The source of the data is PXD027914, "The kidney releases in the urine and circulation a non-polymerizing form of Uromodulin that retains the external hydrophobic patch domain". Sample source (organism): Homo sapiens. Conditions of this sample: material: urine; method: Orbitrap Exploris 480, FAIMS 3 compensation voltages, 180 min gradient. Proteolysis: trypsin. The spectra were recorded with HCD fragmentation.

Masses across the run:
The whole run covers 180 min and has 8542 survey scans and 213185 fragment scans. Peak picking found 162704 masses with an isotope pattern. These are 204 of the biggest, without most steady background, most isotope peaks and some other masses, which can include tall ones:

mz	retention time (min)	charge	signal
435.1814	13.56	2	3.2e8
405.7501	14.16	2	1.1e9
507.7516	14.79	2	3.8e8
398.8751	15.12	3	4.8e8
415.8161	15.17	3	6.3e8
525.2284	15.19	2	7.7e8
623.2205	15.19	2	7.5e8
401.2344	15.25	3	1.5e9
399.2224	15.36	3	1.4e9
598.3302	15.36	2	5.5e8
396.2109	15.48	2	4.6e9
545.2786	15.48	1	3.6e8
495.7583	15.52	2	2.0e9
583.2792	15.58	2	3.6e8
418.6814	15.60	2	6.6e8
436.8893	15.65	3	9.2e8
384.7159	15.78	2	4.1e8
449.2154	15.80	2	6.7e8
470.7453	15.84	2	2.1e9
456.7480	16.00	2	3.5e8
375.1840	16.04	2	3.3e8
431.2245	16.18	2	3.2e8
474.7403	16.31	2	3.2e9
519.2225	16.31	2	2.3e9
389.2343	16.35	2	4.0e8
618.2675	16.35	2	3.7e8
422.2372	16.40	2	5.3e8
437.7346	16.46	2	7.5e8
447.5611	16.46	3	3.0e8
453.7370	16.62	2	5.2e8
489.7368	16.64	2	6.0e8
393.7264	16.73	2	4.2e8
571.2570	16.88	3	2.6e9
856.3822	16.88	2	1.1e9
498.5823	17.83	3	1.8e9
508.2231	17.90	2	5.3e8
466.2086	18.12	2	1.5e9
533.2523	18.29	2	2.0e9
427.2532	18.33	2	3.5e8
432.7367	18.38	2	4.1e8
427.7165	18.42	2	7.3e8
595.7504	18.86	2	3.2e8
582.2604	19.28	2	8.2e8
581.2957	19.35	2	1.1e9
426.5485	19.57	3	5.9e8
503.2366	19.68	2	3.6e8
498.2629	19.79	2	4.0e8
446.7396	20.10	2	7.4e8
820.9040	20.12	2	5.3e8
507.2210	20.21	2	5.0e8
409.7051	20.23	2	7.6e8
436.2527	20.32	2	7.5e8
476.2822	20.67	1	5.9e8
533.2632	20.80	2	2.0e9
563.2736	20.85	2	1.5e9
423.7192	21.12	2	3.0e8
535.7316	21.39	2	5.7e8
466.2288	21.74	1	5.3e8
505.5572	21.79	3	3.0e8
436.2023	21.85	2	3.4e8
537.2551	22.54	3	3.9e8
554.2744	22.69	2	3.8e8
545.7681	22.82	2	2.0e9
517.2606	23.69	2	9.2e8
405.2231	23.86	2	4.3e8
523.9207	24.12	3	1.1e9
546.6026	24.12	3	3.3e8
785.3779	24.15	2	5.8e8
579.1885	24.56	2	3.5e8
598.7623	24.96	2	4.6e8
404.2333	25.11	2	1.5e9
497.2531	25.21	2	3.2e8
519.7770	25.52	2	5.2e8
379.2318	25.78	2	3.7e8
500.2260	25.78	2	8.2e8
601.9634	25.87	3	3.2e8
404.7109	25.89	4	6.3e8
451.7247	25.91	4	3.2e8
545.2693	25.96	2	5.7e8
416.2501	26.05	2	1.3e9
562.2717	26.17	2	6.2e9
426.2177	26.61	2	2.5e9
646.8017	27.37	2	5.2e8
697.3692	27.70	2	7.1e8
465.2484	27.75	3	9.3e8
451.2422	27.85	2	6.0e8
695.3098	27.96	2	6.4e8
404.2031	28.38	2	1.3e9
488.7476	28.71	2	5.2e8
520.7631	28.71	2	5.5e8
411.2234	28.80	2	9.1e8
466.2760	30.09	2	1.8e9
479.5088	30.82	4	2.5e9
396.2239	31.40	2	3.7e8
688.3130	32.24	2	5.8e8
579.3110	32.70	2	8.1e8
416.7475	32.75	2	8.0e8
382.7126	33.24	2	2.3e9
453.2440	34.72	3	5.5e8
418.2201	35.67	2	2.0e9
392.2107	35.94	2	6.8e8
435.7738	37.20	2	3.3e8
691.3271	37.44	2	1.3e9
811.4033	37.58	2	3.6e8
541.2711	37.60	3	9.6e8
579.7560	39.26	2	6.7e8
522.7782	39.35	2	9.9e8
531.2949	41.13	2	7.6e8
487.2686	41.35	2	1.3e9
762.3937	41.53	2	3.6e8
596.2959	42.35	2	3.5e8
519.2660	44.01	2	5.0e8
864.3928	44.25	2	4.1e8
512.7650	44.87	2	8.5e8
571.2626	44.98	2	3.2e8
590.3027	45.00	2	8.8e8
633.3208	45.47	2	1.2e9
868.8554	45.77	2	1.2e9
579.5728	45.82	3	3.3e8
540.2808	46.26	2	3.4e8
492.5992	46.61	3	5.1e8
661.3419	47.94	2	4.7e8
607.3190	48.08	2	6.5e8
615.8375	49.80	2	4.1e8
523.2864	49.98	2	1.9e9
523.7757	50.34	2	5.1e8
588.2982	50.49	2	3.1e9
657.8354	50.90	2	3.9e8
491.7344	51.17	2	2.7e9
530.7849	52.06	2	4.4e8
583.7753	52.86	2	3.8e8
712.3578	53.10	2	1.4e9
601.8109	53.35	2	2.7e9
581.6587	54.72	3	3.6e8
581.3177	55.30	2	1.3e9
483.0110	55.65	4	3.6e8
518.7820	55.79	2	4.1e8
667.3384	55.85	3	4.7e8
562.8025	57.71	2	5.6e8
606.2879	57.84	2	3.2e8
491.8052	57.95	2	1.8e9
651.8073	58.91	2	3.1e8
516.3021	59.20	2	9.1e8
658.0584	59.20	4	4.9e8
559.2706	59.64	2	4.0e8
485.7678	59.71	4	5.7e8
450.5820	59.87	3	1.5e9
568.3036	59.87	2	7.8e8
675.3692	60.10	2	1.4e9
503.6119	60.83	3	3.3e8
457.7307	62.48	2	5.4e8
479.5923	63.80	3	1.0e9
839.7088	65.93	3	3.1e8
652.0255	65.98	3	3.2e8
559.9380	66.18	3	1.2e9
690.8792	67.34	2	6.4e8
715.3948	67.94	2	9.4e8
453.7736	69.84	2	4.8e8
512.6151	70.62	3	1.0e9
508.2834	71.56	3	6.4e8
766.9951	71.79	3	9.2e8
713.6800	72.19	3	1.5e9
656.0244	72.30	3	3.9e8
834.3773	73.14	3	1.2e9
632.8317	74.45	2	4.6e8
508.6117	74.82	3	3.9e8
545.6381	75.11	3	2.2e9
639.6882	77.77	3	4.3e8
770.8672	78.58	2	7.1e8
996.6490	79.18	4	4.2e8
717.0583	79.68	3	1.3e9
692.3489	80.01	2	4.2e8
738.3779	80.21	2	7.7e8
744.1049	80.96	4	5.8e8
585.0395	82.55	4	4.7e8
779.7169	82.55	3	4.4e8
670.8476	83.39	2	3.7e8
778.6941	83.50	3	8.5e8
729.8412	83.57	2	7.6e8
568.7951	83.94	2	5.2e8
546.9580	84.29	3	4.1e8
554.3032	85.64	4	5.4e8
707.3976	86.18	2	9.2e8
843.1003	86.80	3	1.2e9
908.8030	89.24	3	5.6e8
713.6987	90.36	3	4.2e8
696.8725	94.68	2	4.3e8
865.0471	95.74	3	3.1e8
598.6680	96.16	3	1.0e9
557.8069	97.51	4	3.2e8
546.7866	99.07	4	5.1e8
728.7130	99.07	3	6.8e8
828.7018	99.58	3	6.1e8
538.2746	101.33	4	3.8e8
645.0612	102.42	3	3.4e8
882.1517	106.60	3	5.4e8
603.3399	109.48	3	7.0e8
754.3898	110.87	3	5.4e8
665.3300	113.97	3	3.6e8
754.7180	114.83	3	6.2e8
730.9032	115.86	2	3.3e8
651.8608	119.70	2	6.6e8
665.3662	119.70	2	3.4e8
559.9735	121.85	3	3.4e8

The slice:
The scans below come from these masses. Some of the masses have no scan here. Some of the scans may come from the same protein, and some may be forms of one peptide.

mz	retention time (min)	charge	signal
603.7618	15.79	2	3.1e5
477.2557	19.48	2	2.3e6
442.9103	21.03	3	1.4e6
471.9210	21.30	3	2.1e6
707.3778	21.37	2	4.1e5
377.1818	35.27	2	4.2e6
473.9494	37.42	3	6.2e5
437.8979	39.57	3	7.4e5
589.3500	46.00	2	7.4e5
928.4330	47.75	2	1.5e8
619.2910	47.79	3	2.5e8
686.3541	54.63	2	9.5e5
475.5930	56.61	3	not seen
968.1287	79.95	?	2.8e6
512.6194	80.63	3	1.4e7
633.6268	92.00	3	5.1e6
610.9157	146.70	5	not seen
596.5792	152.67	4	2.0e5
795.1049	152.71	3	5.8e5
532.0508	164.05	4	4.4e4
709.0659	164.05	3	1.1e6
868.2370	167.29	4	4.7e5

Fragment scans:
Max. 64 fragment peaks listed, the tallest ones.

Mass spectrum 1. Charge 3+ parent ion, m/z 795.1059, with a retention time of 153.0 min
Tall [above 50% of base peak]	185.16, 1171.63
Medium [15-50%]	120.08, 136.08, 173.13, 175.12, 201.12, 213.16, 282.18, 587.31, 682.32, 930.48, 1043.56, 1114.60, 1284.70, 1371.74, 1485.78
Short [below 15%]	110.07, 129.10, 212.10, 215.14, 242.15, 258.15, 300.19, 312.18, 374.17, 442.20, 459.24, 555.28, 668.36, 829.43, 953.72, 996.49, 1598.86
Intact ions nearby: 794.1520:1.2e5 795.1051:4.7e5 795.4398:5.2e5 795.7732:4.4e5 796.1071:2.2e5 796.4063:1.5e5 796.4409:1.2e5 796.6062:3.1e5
Assigned peaks: {"110.07": "imm H", "120.08": "imm F", "173.13": "int(SL-CO)", "175.12": "y(1)", "185.16": "a(2)", "201.12": "int(SL)", "213.16": "b(2)", "215.14": "int(LT)", "242.15": "int(LQ)", "258.15": "int(SGL)", "282.18": "b(3)-H2O", "300.19": "b(3)", "312.18": "y(2)", "459.24": "y(3)", "587.31": "y(4)", "829.43": "y(6)", "930.48": "y(7)", "1043.56": "y(8)", "1114.60": "y(9)", "1171.63": "y(10)", "1284.70": "y(11)", "1371.74": "y(12)", "1485.78": "y(13)", "1598.86": "y(14)"}
Peptide matches:
1. LVSLDSGLLNSLGALTELQFHR (0.99)
From: Platelet glycoprotein V (GP5, P40197)

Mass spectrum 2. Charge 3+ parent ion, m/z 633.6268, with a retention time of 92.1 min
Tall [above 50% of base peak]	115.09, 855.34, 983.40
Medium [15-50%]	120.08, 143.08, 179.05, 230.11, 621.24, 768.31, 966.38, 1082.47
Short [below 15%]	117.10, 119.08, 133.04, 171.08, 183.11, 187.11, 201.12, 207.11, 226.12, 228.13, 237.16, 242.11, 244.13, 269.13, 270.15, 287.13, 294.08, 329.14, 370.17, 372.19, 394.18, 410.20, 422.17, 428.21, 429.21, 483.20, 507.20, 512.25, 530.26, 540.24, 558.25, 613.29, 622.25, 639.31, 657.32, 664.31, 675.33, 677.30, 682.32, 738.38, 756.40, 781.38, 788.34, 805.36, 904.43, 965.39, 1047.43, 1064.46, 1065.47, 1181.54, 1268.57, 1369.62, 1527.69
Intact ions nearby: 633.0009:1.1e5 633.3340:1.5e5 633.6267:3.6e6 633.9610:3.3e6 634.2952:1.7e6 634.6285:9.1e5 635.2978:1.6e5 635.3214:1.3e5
Assigned peaks: {"115.09": "a(1)", "120.08": "imm F", "133.04": "imm C(cam)", "143.08": "b(1)", "179.05": "y(1)", "187.11": "int(SV)", "226.12": "b(2)-H2O", "228.13": "int(VQ)", "230.11": "int(TQ)", "244.13": "b(2)", "269.13": "int(TQG-H2O)", "287.13": "int(TQG)", "294.08": "y(2)", "372.19": "b(3)", "429.21": "b(4)", "483.20": "y(8)-H2O^2+", "507.20": "y(4)", "530.26": "b(5)", "613.29": "b(6)-H2O", "621.24": "y(5)", "768.31": "y(6)", "855.34": "y(7)", "965.39": "y(8)-H2O", "966.38": "y(8)-NH3", "983.40": "y(8)", "1064.46": "y(9)-H2O", "1082.47": "y(9)", "1181.54": "y(10)", "1268.57": "y(11)", "1369.62": "y(12)", "1527.69": "y(14)"}
Peptide matches:
1. (carb)-VTQGTTSVVQSFNRGDC(cam) (0.85)

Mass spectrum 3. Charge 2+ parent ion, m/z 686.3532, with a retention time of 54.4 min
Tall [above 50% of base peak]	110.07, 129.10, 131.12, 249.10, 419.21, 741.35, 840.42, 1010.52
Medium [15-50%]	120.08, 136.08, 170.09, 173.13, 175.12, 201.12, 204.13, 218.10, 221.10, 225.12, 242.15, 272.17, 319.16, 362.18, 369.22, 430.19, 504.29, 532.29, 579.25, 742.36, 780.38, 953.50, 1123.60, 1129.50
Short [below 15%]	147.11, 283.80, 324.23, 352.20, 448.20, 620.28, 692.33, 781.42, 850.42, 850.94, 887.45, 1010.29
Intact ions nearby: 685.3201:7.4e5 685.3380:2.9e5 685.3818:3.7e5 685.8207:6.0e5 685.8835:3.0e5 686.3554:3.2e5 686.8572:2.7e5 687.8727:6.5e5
Assigned peaks: {"110.07": "imm H", "175.12": "y(1)", "221.10": "a(2)", "249.10": "b(2)", "272.17": "y(2)", "352.20": "y(3)-NH3", "362.18": "b(3)", "369.22": "y(3)", "419.21": "b(4)", "504.29": "a(5)", "532.29": "b(5)", "741.35": "y(7)", "840.42": "y(8)", "953.50": "y(9)", "1010.52": "y(10)", "1123.60": "y(11)"}
Peptide matches:
1. (pyro)-QHLGLVGGEEPPR (0.99)
From: Platelet glycoprotein V (GP5, P40197)

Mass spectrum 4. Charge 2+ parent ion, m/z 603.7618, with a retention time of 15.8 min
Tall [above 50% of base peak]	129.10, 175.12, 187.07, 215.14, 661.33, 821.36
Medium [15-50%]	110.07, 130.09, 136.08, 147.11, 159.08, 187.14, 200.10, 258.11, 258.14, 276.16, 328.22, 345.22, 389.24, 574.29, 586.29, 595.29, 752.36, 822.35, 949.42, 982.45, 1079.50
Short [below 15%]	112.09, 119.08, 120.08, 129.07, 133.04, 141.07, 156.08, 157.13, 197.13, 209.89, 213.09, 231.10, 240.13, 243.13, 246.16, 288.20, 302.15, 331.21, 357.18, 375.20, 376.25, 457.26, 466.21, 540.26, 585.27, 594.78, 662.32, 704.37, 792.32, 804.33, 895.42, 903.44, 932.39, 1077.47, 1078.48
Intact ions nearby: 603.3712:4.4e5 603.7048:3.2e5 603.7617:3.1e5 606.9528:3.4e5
Assigned peaks: {"112.09": "imm R-NH3", "133.04": "imm C(cam)", "159.08": "a(2)", "175.12": "y(1)", "187.07": "b(2)", "246.16": "y(2)", "258.11": "b(3)", "345.22": "y(3)", "466.21": "y(9)-H2O^2+", "574.29": "y(6)", "661.33": "y(7)", "804.33": "y(8)-NH3", "821.36": "y(8)", "932.39": "y(9)-NH3", "949.42": "y(9)"}
Peptide matches:
1. DAAQC(cam)SGGDVAR (0.99)
From: Platelet glycoprotein V (GP5, P40197)

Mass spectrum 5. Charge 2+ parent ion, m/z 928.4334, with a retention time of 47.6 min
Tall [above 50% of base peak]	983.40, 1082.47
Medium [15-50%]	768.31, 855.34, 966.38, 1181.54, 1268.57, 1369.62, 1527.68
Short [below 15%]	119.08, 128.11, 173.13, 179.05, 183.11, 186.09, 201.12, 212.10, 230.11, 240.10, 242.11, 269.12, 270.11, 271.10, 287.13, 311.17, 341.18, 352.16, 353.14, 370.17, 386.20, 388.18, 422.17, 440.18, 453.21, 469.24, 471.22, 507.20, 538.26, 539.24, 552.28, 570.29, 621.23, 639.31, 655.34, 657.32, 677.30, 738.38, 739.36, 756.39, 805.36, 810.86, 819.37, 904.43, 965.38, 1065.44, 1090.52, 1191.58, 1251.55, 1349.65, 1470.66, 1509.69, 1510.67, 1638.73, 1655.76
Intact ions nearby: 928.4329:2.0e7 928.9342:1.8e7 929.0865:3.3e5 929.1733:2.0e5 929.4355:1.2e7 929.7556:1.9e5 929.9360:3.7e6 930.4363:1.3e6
Relative to scan 2, the neutral mass is about 43.01 Da lighter. Shared peaks include scan 2's y(6), y(7), y(8), y(9), y(10), y(11), y(12) and y(14). Shifted by that mass: that scan's b(2) to 201.12, b(4) to 386.20.
Assigned peaks: {"173.13": "a(2)", "179.05": "y(1)", "183.11": "b(2)-H2O", "186.09": "int(QG)", "201.12": "b(2)", "212.10": "int(TQ-H2O)", "230.11": "int(TQ)", "269.12": "int(TQG-H2O)", "287.13": "int(TQG)", "311.17": "b(3)-H2O", "386.20": "b(4)", "388.18": "int(TQGT)", "469.24": "b(5)-H2O", "507.20": "y(4)", "570.29": "b(6)-H2O", "657.32": "b(7)-H2O", "756.39": "b(8)-H2O", "768.31": "y(6)", "819.37": "y(15)-H2O^2+", "855.34": "y(7)", "965.38": "y(8)-H2O", "966.38": "y(8)-NH3", "983.40": "y(8)", "1065.44": "y(9)-NH3", "1082.47": "y(9)", "1181.54": "y(10)", "1251.55": "y(11)-NH3", "1268.57": "y(11)", "1369.62": "y(12)", "1470.66": "y(13)", "1509.69": "y(14)-H2O", "1510.67": "y(14)-NH3", "1527.68": "y(14)", "1638.73": "y(15)-NH3", "1655.76": "y(15)"}
Peptide matches:
1. VTQGTTSVVQSFNRGDC(cam) (0.99)

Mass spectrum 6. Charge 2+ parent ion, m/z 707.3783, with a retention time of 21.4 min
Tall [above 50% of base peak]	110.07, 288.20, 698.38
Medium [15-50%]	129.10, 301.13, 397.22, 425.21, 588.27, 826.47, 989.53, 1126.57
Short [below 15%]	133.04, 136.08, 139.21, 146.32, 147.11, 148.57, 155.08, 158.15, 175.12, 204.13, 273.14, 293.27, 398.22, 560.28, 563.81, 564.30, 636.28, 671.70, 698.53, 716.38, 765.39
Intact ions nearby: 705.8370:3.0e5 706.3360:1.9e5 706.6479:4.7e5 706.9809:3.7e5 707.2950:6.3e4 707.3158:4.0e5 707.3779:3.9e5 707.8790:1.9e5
Assigned peaks: {"110.07": "imm H", "136.08": "imm Y", "175.12": "y(1)", "273.14": "int(HY-CO)", "288.20": "y(2)", "301.13": "int(HY)", "397.22": "a(4)", "398.22": "b(7)-H2O^2+", "425.21": "b(4)", "560.28": "a(5)", "563.81": "y(9)^2+", "588.27": "b(5)", "698.38": "y(6)", "716.38": "b(6)", "826.47": "y(7)", "989.53": "y(8)", "1126.57": "b(10)"}
Peptide matches:
1. SSLHYKPTPDLR (0.99)
From: Adhesion G-protein coupled receptor G1 (ADGRG1, Q9Y653)

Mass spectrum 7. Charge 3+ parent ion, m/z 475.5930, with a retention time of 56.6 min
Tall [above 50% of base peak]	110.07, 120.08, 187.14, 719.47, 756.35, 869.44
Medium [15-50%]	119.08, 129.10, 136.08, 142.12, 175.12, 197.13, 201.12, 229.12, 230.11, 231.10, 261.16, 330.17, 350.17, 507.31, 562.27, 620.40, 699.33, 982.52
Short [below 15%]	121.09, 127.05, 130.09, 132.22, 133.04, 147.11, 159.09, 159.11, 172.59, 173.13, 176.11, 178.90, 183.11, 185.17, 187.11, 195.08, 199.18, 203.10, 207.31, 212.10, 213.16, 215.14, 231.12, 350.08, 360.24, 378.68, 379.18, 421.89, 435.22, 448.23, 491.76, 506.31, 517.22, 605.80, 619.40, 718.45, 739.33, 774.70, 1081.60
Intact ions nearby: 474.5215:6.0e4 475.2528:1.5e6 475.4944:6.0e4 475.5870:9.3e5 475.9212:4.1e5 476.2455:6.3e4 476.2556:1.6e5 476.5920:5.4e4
Assigned peaks: {"110.07": "imm H", "159.09": "imm W", "172.59": "y(2)-NH3^2+", "175.12": "y(1)", "185.17": "int(VL-CO)", "187.14": "a(2)", "197.13": "b(2)-H2O", "201.12": "int(EV-CO)", "203.10": "int(TE-CO)", "213.16": "int(VL)", "215.14": "b(2)", "229.12": "int(EV)", "231.10": "int(TE)", "330.17": "int(TEV)", "350.17": "y(5)^2+", "378.68": "y(6)^2+", "435.22": "y(7)^2+", "448.23": "y(3)", "491.76": "y(8)^2+", "562.27": "y(4)", "699.33": "y(5)", "739.33": "y(6)-NH3", "756.35": "y(6)", "869.44": "y(7)", "982.52": "y(8)", "1081.60": "y(9)"}
Peptide matches:
1. LTEVLLGHNSWR (0.99)
From: Platelet glycoprotein V (GP5, P40197)

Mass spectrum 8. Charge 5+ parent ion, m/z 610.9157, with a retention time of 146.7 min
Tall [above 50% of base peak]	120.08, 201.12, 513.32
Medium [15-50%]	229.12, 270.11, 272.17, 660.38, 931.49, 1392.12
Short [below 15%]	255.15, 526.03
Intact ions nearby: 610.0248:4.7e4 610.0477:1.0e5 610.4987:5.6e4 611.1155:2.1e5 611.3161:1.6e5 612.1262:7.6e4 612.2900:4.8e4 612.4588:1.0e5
Assigned peaks: {"120.08": "imm F", "201.12": "a(2)", "229.12": "b(2)", "255.15": "y(2)-NH3", "270.11": "int(PGD)", "272.17": "y(2)", "513.32": "y(5)", "660.38": "y(6)"}
Peptide matches:
1. N(deam)LSSLESVQLDHNQLETLPGDVFGALPR (0.55)
From: Platelet glycoprotein V (GP5, P40197), if the peptide is right

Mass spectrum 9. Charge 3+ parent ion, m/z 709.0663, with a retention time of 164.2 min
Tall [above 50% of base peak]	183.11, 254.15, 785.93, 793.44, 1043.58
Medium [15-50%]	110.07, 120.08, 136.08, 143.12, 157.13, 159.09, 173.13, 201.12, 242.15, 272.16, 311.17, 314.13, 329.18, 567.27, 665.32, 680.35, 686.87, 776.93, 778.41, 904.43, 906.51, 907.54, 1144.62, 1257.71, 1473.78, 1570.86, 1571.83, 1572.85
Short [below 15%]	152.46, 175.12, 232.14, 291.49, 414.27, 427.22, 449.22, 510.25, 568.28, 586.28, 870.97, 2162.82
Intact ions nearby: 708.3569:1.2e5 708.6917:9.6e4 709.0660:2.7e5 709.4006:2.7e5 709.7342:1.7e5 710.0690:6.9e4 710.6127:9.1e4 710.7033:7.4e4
Assigned peaks: {"110.07": "imm H", "120.08": "imm F", "173.13": "a(2)", "175.12": "y(1)", "183.11": "b(2)-H2O", "201.12": "b(2)", "232.14": "y(2)", "242.15": "int(ALG)", "254.15": "b(3)-H2O", "272.16": "b(3)", "314.13": "int(PTN(deam))", "427.22": "int(LPTN(deam))", "449.22": "int(LFGM)", "567.27": "y(5)", "665.32": "int(PTN(deam)LTH)", "680.35": "y(6)", "686.87": "y(12)^2+", "776.93": "y(14)-H2O^2+", "785.93": "y(14)^2+", "793.44": "y(7)", "870.97": "y(16)^2+", "906.51": "y(8)", "1043.58": "y(9)", "1144.62": "y(10)", "1257.71": "y(11)", "1473.78": "y(13)", "1570.86": "y(14)"}
Peptide matches:
1. ISALGLPTN(deam)LTHILLFGMGR (0.98)
From: Platelet glycoprotein V (GP5, P40197)

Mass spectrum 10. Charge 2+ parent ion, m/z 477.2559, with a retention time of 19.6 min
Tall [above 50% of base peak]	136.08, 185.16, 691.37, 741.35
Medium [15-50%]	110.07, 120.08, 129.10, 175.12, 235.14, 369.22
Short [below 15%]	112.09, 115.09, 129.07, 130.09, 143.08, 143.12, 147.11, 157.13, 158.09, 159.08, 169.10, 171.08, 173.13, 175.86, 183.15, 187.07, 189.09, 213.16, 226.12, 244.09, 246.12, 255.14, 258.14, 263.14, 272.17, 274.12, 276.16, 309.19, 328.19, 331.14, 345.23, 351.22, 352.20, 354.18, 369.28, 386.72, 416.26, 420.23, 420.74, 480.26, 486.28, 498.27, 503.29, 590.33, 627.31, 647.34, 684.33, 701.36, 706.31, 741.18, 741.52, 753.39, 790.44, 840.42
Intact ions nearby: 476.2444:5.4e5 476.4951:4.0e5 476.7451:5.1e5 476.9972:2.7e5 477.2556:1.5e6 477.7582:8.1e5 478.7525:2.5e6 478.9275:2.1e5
Compared with scan 3, this peptide measures about 418.19 Da lighter. The peaks in common include that scan's y(1), y(2), y(3), y(7) and y(8).
Assigned peaks: {"112.09": "imm R-NH3", "158.09": "y(1)-NH3", "159.08": "int(GE-CO)", "175.12": "y(1)", "185.16": "a(2)", "187.07": "int(GE)", "213.16": "b(2)", "244.09": "int(GGE)", "255.14": "y(2)-NH3", "272.17": "y(2)", "309.19": "b(4)-H2O", "351.22": "y(3)-H2O", "352.20": "y(3)-NH3", "369.22": "y(3)", "480.26": "y(4)-H2O", "498.27": "y(4)", "627.31": "y(5)", "684.33": "y(6)", "741.35": "y(7)", "840.42": "y(8)"}
Peptide matches:
1. LVGGEEPPR (0.99)
From: Platelet glycoprotein V (GP5, P40197)

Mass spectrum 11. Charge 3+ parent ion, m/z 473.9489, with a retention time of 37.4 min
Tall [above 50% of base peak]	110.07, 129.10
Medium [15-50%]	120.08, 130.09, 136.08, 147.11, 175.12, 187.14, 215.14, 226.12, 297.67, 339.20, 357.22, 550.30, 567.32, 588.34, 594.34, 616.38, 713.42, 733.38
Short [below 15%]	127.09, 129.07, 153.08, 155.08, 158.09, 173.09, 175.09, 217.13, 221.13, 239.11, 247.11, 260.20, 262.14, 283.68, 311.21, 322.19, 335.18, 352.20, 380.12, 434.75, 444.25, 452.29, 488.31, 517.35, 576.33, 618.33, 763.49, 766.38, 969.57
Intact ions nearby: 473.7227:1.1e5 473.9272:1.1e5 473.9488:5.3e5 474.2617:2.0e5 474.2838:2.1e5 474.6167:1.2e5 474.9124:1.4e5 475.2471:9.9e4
Assigned peaks: {"110.07": "imm H", "129.10": "y(1)-H2O", "130.09": "y(1)-NH3", "147.11": "y(1)", "226.12": "b(2)-NH3", "262.14": "y(2)", "297.67": "b(5)^2+", "339.20": "b(3)-NH3", "352.20": "int(ITH)", "357.22": "y(7)^2+", "488.31": "y(4)", "576.33": "b(5)-H2O", "594.34": "b(5)", "616.38": "y(6)", "713.42": "y(7)"}
Peptide matches:
1. NKITHLPGALLDK (0.99)
From: Platelet glycoprotein V (GP5, P40197)

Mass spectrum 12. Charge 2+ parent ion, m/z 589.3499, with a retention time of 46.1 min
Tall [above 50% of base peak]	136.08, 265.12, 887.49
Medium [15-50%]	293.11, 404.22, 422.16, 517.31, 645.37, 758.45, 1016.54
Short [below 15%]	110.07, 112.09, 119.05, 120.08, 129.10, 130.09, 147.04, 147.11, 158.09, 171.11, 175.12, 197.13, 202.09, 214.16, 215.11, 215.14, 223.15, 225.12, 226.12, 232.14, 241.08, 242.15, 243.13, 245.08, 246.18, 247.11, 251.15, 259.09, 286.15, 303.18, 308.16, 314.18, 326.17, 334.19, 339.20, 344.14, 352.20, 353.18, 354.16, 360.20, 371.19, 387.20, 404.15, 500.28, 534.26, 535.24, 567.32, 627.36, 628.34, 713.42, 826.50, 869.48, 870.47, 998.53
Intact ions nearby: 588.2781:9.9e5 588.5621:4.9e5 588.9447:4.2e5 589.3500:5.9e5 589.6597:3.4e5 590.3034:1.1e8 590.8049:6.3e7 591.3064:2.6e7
Relative to scan 11, this peptide measures about 242.14 Da lighter. Recurring here: scan 11's y(1) and y(7). Moved by the same mass: scan 11's b(5) to 352.20 (b(3) here).
Assigned peaks: {"110.07": "imm H", "129.10": "y(1)-H2O", "130.09": "y(1)-NH3", "147.11": "y(1)", "197.13": "b(2)-H2O", "215.14": "b(2)", "334.19": "b(3)-H2O", "352.20": "b(3)", "713.42": "y(7)", "826.50": "y(8)"}
Peptide matches:
1. ITHLPGALLDK (0.90)
From: Platelet glycoprotein V (GP5, P40197)
Likely also present: YEELQITAGR, 2+, precursor 590.30. Ions: y(1) 175.12, y(2) 232.14, b(2) 293.11, y(3) 303.18, y(4) 404.22, b(3) 422.16, y(5) 517.31, b(4) 535.24, y(6) 645.37, y(7) 758.45, y(8) 887.49, y(9) 1016.54

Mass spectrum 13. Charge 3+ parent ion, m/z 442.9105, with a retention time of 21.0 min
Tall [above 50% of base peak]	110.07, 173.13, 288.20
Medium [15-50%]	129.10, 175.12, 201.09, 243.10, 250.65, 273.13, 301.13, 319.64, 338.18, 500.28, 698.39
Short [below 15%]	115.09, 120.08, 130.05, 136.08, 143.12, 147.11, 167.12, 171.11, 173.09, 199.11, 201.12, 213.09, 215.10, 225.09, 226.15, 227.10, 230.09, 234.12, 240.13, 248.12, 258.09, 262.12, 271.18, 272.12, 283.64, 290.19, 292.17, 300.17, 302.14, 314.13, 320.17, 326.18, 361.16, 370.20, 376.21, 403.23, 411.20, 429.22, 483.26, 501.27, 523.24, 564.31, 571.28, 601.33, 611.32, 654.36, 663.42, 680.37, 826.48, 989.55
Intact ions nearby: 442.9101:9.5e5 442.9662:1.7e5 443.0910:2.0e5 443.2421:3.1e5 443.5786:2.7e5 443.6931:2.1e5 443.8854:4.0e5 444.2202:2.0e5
Against scan 6, the neutral mass is about 87.03 Da lighter. Recurring here: that scan's y(1), y(2), y(6), y(7) and y(8). Moved by the same mass: that scan's b(4) to 338.18 (b(3) here).
Assigned peaks: {"110.07": "imm H", "136.08": "imm Y", "171.11": "int(PT-CO)", "173.13": "a(2)", "175.12": "y(1)", "199.11": "int(PT)", "201.12": "b(2)", "213.09": "int(PD)", "226.15": "int(KP)", "250.65": "y(4)^2+", "271.18": "y(2)-NH3", "273.13": "int(HY-CO)", "288.20": "y(2)", "292.17": "y(5)-H2O^2+", "301.13": "int(HY)", "314.13": "int(TPD)", "320.17": "b(3)-H2O", "338.18": "b(3)", "376.21": "y(9)^3+", "403.23": "y(3)", "429.22": "int(HYK)", "483.26": "y(4)-NH3", "500.28": "y(4)", "601.33": "y(5)", "611.32": "b(5)-H2O", "680.37": "y(6)-H2O", "698.39": "y(6)", "826.48": "y(7)", "989.55": "y(8)"}
Peptide matches:
1. SLHYKPTPDLR (0.99)
From: Adhesion G-protein coupled receptor G1 (ADGRG1, Q9Y653)

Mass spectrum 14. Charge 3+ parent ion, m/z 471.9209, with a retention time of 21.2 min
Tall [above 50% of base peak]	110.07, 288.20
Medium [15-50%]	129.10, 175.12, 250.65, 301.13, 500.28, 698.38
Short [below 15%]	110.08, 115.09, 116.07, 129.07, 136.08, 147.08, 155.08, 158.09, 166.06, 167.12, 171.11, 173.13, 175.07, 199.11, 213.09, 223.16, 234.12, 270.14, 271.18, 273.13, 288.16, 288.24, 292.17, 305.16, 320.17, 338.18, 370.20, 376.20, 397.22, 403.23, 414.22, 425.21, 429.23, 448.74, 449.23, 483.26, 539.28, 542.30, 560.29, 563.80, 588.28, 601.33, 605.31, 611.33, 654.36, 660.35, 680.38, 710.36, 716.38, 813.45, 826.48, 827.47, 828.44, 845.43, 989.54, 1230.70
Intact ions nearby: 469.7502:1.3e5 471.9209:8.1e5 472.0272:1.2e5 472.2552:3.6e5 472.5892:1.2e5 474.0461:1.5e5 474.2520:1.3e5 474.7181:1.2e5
The same neutral mass as scan 6, in a different charge state and at about the same time. Shared peaks include that scan's b(5), b(6), y(1), y(2), y(6), y(7), y(8) and y(9)^2+.
Assigned peaks: {"110.07": "imm H", "136.08": "imm Y", "147.08": "a(2)", "158.09": "y(1)-NH3", "171.11": "int(PT-CO)", "175.07": "b(2)", "175.12": "y(1)", "199.11": "int(PT)", "213.09": "int(PD)", "250.65": "y(4)^2+", "270.14": "b(3)-H2O", "271.18": "y(2)-NH3", "273.13": "int(HY-CO)", "288.20": "y(2)", "292.17": "y(5)-H2O^2+", "301.13": "int(HY)", "320.17": "int(SLH-H2O)", "338.18": "int(SLH)", "376.20": "y(9)^3+", "397.22": "a(4)", "403.23": "y(3)", "425.21": "b(4)", "429.23": "int(HYK)", "448.74": "b(8)-H2O^2+", "449.23": "b(8)-NH3^2+", "483.26": "y(4)-NH3", "500.28": "y(4)", "560.29": "a(5)", "563.80": "y(9)^2+", "588.28": "b(5)", "601.33": "y(5)", "680.38": "y(6)-H2O", "698.38": "y(6)", "716.38": "b(6)", "826.48": "y(7)", "989.54": "y(8)"}
Peptide matches:
1. SSLHYKPTPDLR (0.99)
From: Adhesion G-protein coupled receptor G1 (ADGRG1, Q9Y653)

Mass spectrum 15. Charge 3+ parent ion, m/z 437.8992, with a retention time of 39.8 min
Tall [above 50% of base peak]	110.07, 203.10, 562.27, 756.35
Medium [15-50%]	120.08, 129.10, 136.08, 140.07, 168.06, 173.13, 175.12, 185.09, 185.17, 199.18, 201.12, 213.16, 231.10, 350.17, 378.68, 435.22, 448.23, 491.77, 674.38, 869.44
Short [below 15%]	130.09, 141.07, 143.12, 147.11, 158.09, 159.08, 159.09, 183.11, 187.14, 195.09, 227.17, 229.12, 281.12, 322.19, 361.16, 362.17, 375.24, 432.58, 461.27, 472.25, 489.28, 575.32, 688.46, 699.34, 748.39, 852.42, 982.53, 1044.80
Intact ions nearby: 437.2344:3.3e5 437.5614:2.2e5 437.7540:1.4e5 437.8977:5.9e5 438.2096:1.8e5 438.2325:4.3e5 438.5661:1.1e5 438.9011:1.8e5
Relative to scan 7, this peptide measures about 113.08 Da lighter. The peaks in common include scan 7's y(5), y(5)^2+, y(6), y(6)^2+, y(7), y(7)^2+, y(8) and y(8)^2+.
Assigned peaks: {"110.07": "imm H", "158.09": "y(1)-NH3", "159.09": "imm W", "175.12": "y(1)", "185.17": "int(VL-CO)", "195.09": "int(GH)", "199.18": "int(LL-CO)", "201.12": "int(EV-CO)", "203.10": "a(2)", "213.16": "int(VL)", "227.17": "int(LL)", "229.12": "int(EV)", "231.10": "b(2)", "350.17": "y(5)^2+", "378.68": "y(6)^2+", "435.22": "y(7)^2+", "448.23": "y(3)", "491.77": "y(8)^2+", "562.27": "y(4)", "699.34": "y(5)", "756.35": "y(6)", "852.42": "y(7)-NH3", "869.44": "y(7)", "982.53": "y(8)"}
Peptide matches:
1. TEVLLGHNSWR (0.99)
From: Platelet glycoprotein V (GP5, P40197)

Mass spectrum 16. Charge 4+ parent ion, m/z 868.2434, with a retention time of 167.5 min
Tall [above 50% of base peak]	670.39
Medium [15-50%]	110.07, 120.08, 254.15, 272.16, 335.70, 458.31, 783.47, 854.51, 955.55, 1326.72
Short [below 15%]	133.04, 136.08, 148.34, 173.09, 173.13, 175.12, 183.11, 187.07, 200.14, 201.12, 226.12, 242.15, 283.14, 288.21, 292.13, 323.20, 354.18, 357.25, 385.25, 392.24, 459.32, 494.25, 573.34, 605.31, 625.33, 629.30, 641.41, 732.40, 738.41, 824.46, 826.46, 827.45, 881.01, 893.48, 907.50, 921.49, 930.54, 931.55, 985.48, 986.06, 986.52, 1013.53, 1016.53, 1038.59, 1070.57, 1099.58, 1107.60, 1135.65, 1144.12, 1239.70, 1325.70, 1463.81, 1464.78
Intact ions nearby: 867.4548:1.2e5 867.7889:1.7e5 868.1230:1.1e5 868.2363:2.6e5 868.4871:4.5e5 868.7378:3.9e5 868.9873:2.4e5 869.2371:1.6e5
Assigned peaks: {"110.07": "imm H", "120.08": "imm F", "173.09": "int(TA)", "173.13": "a(2)", "175.12": "y(1)", "183.11": "b(2)-H2O", "187.07": "int(GE)", "201.12": "b(2)", "226.12": "int(PQ)", "242.15": "int(LQ)", "254.15": "b(3)-H2O", "272.16": "b(3)", "283.14": "int(PQG)", "288.21": "y(2)", "335.70": "y(6)^2+", "354.18": "int(PQGA)", "357.25": "a(4)", "385.25": "b(4)", "392.24": "y(7)^2+", "458.31": "y(4)", "573.34": "y(5)", "629.30": "int(PQGAFQ)", "670.39": "y(6)", "732.40": "y(14)^2+", "738.41": "b(8)", "783.47": "y(7)", "824.46": "y(16)^2+", "854.51": "y(8)", "881.01": "y(17)^2+", "930.54": "y(18)^2+", "955.55": "y(9)", "986.06": "y(19)-NH3^2+", "1013.53": "b(10)", "1070.57": "b(11)", "1107.60": "b(22)-NH3^2+", "1135.65": "y(22)-NH3^2+", "1144.12": "y(22)^2+", "1239.70": "y(12)", "1326.72": "y(13)", "1463.81": "y(14)", "1464.78": "b(15)-H2O"}
Peptide matches:
1. LSALPQGAFQGLGELQVLALHSNGLTALPDGLLR (0.90)
From: Platelet glycoprotein V (GP5, P40197)

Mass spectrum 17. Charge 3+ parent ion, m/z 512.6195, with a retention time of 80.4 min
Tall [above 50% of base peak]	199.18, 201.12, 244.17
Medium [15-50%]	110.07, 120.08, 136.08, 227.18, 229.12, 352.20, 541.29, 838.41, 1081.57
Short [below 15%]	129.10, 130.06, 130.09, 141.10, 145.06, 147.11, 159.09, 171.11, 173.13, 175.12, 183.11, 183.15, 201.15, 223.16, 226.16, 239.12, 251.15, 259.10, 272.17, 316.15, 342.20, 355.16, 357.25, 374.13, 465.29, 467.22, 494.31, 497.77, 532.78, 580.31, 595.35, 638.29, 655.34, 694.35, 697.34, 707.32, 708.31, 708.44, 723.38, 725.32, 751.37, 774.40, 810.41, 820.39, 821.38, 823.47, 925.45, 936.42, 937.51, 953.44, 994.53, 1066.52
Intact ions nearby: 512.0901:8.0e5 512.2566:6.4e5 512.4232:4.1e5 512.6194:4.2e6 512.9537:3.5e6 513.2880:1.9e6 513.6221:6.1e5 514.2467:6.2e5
Assigned peaks: {"110.07": "imm H", "129.10": "y(1)-H2O", "130.09": "y(1)-NH3", "145.06": "int(SG)", "147.11": "y(1)", "173.13": "int(LS-CO)", "183.11": "int(LS-H2O)", "199.18": "a(2)", "201.12": "int(LS)", "223.16": "int(HL-CO)", "226.16": "y(2)-H2O", "227.18": "b(2)", "229.12": "int(LD)", "239.12": "int(TH)", "244.17": "y(2)", "251.15": "int(HL)", "259.10": "int(SGN)", "316.15": "int(DLS)", "342.20": "b(3)", "352.20": "int(LTH)", "357.25": "y(3)", "374.13": "int(SGNN(deam))", "467.22": "int(N(deam)LTH)", "494.31": "y(4)", "497.77": "y(9)^2+", "532.78": "y(10)-NH3^2+", "541.29": "y(10)^2+", "595.35": "y(5)", "655.34": "y(12)^2+", "708.44": "y(6)", "823.47": "y(7)", "937.51": "y(8)", "994.53": "y(9)", "1081.57": "y(10)"}
Peptide matches:
1. LLDLSGNN(deam)LTHLPK (0.90)
2. LLDLSGN(deam)NLTHLPK (0.05)
From: Platelet glycoprotein V (GP5, P40197)

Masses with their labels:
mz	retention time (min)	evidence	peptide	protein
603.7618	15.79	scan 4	DAAQC(cam)SGGDVAR	GP5
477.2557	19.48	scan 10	LVGGEEPPR	GP5
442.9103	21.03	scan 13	SLHYKPTPDLR	ADGRG1
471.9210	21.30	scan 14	SSLHYKPTPDLR	ADGRG1
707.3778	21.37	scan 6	SSLHYKPTPDLR	ADGRG1
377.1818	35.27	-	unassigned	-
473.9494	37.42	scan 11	NKITHLPGALLDK	GP5
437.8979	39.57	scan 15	TEVLLGHNSWR	GP5
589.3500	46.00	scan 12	ITHLPGALLDK	GP5
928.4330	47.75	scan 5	VTQGTTSVVQSFNRGDC(cam)	-
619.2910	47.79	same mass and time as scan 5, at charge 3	VTQGTTSVVQSFNRGDC(cam)	-
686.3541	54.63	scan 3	(pyro)-QHLGLVGGEEPPR	GP5
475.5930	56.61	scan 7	LTEVLLGHNSWR	GP5
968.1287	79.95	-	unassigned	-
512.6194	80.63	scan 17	LLDLSGNN(deam)LTHLPK (site uncertain)	GP5
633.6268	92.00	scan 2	(carb)-VTQGTTSVVQSFNRGDC(cam)	-
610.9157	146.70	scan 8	N(deam)LSSLESVQLDHNQLETLPGDVFGALPR (uncertain)	GP5, if the peptide is right
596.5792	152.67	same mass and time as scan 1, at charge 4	LVSLDSGLLNSLGALTELQFHR	GP5
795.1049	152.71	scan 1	LVSLDSGLLNSLGALTELQFHR	GP5
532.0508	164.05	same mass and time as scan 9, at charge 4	ISALGLPTN(deam)LTHILLFGMGR	GP5
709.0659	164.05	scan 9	ISALGLPTN(deam)LTHILLFGMGR	GP5
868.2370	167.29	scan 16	LSALPQGAFQGLGELQVLALHSNGLTALPDGLLR	GP5

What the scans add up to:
- Scans 1, 3, 4, 7, 9, 10, 11, 12, 15, 16 and 17: 11 peptides of Platelet glycoprotein V (GP5, P40197). These scans cover residues 31-62, 108-120, 174-187, 206-227, 327-360, 413-424 and 438-450 of its 560 residues. Scan 8 may belong here too.
- Scans 6, 13 and 14: 2 peptides of Adhesion G-protein coupled receptor G1 (ADGRG1, Q9Y653). These scans cover residues 44-55 of its 693 residues.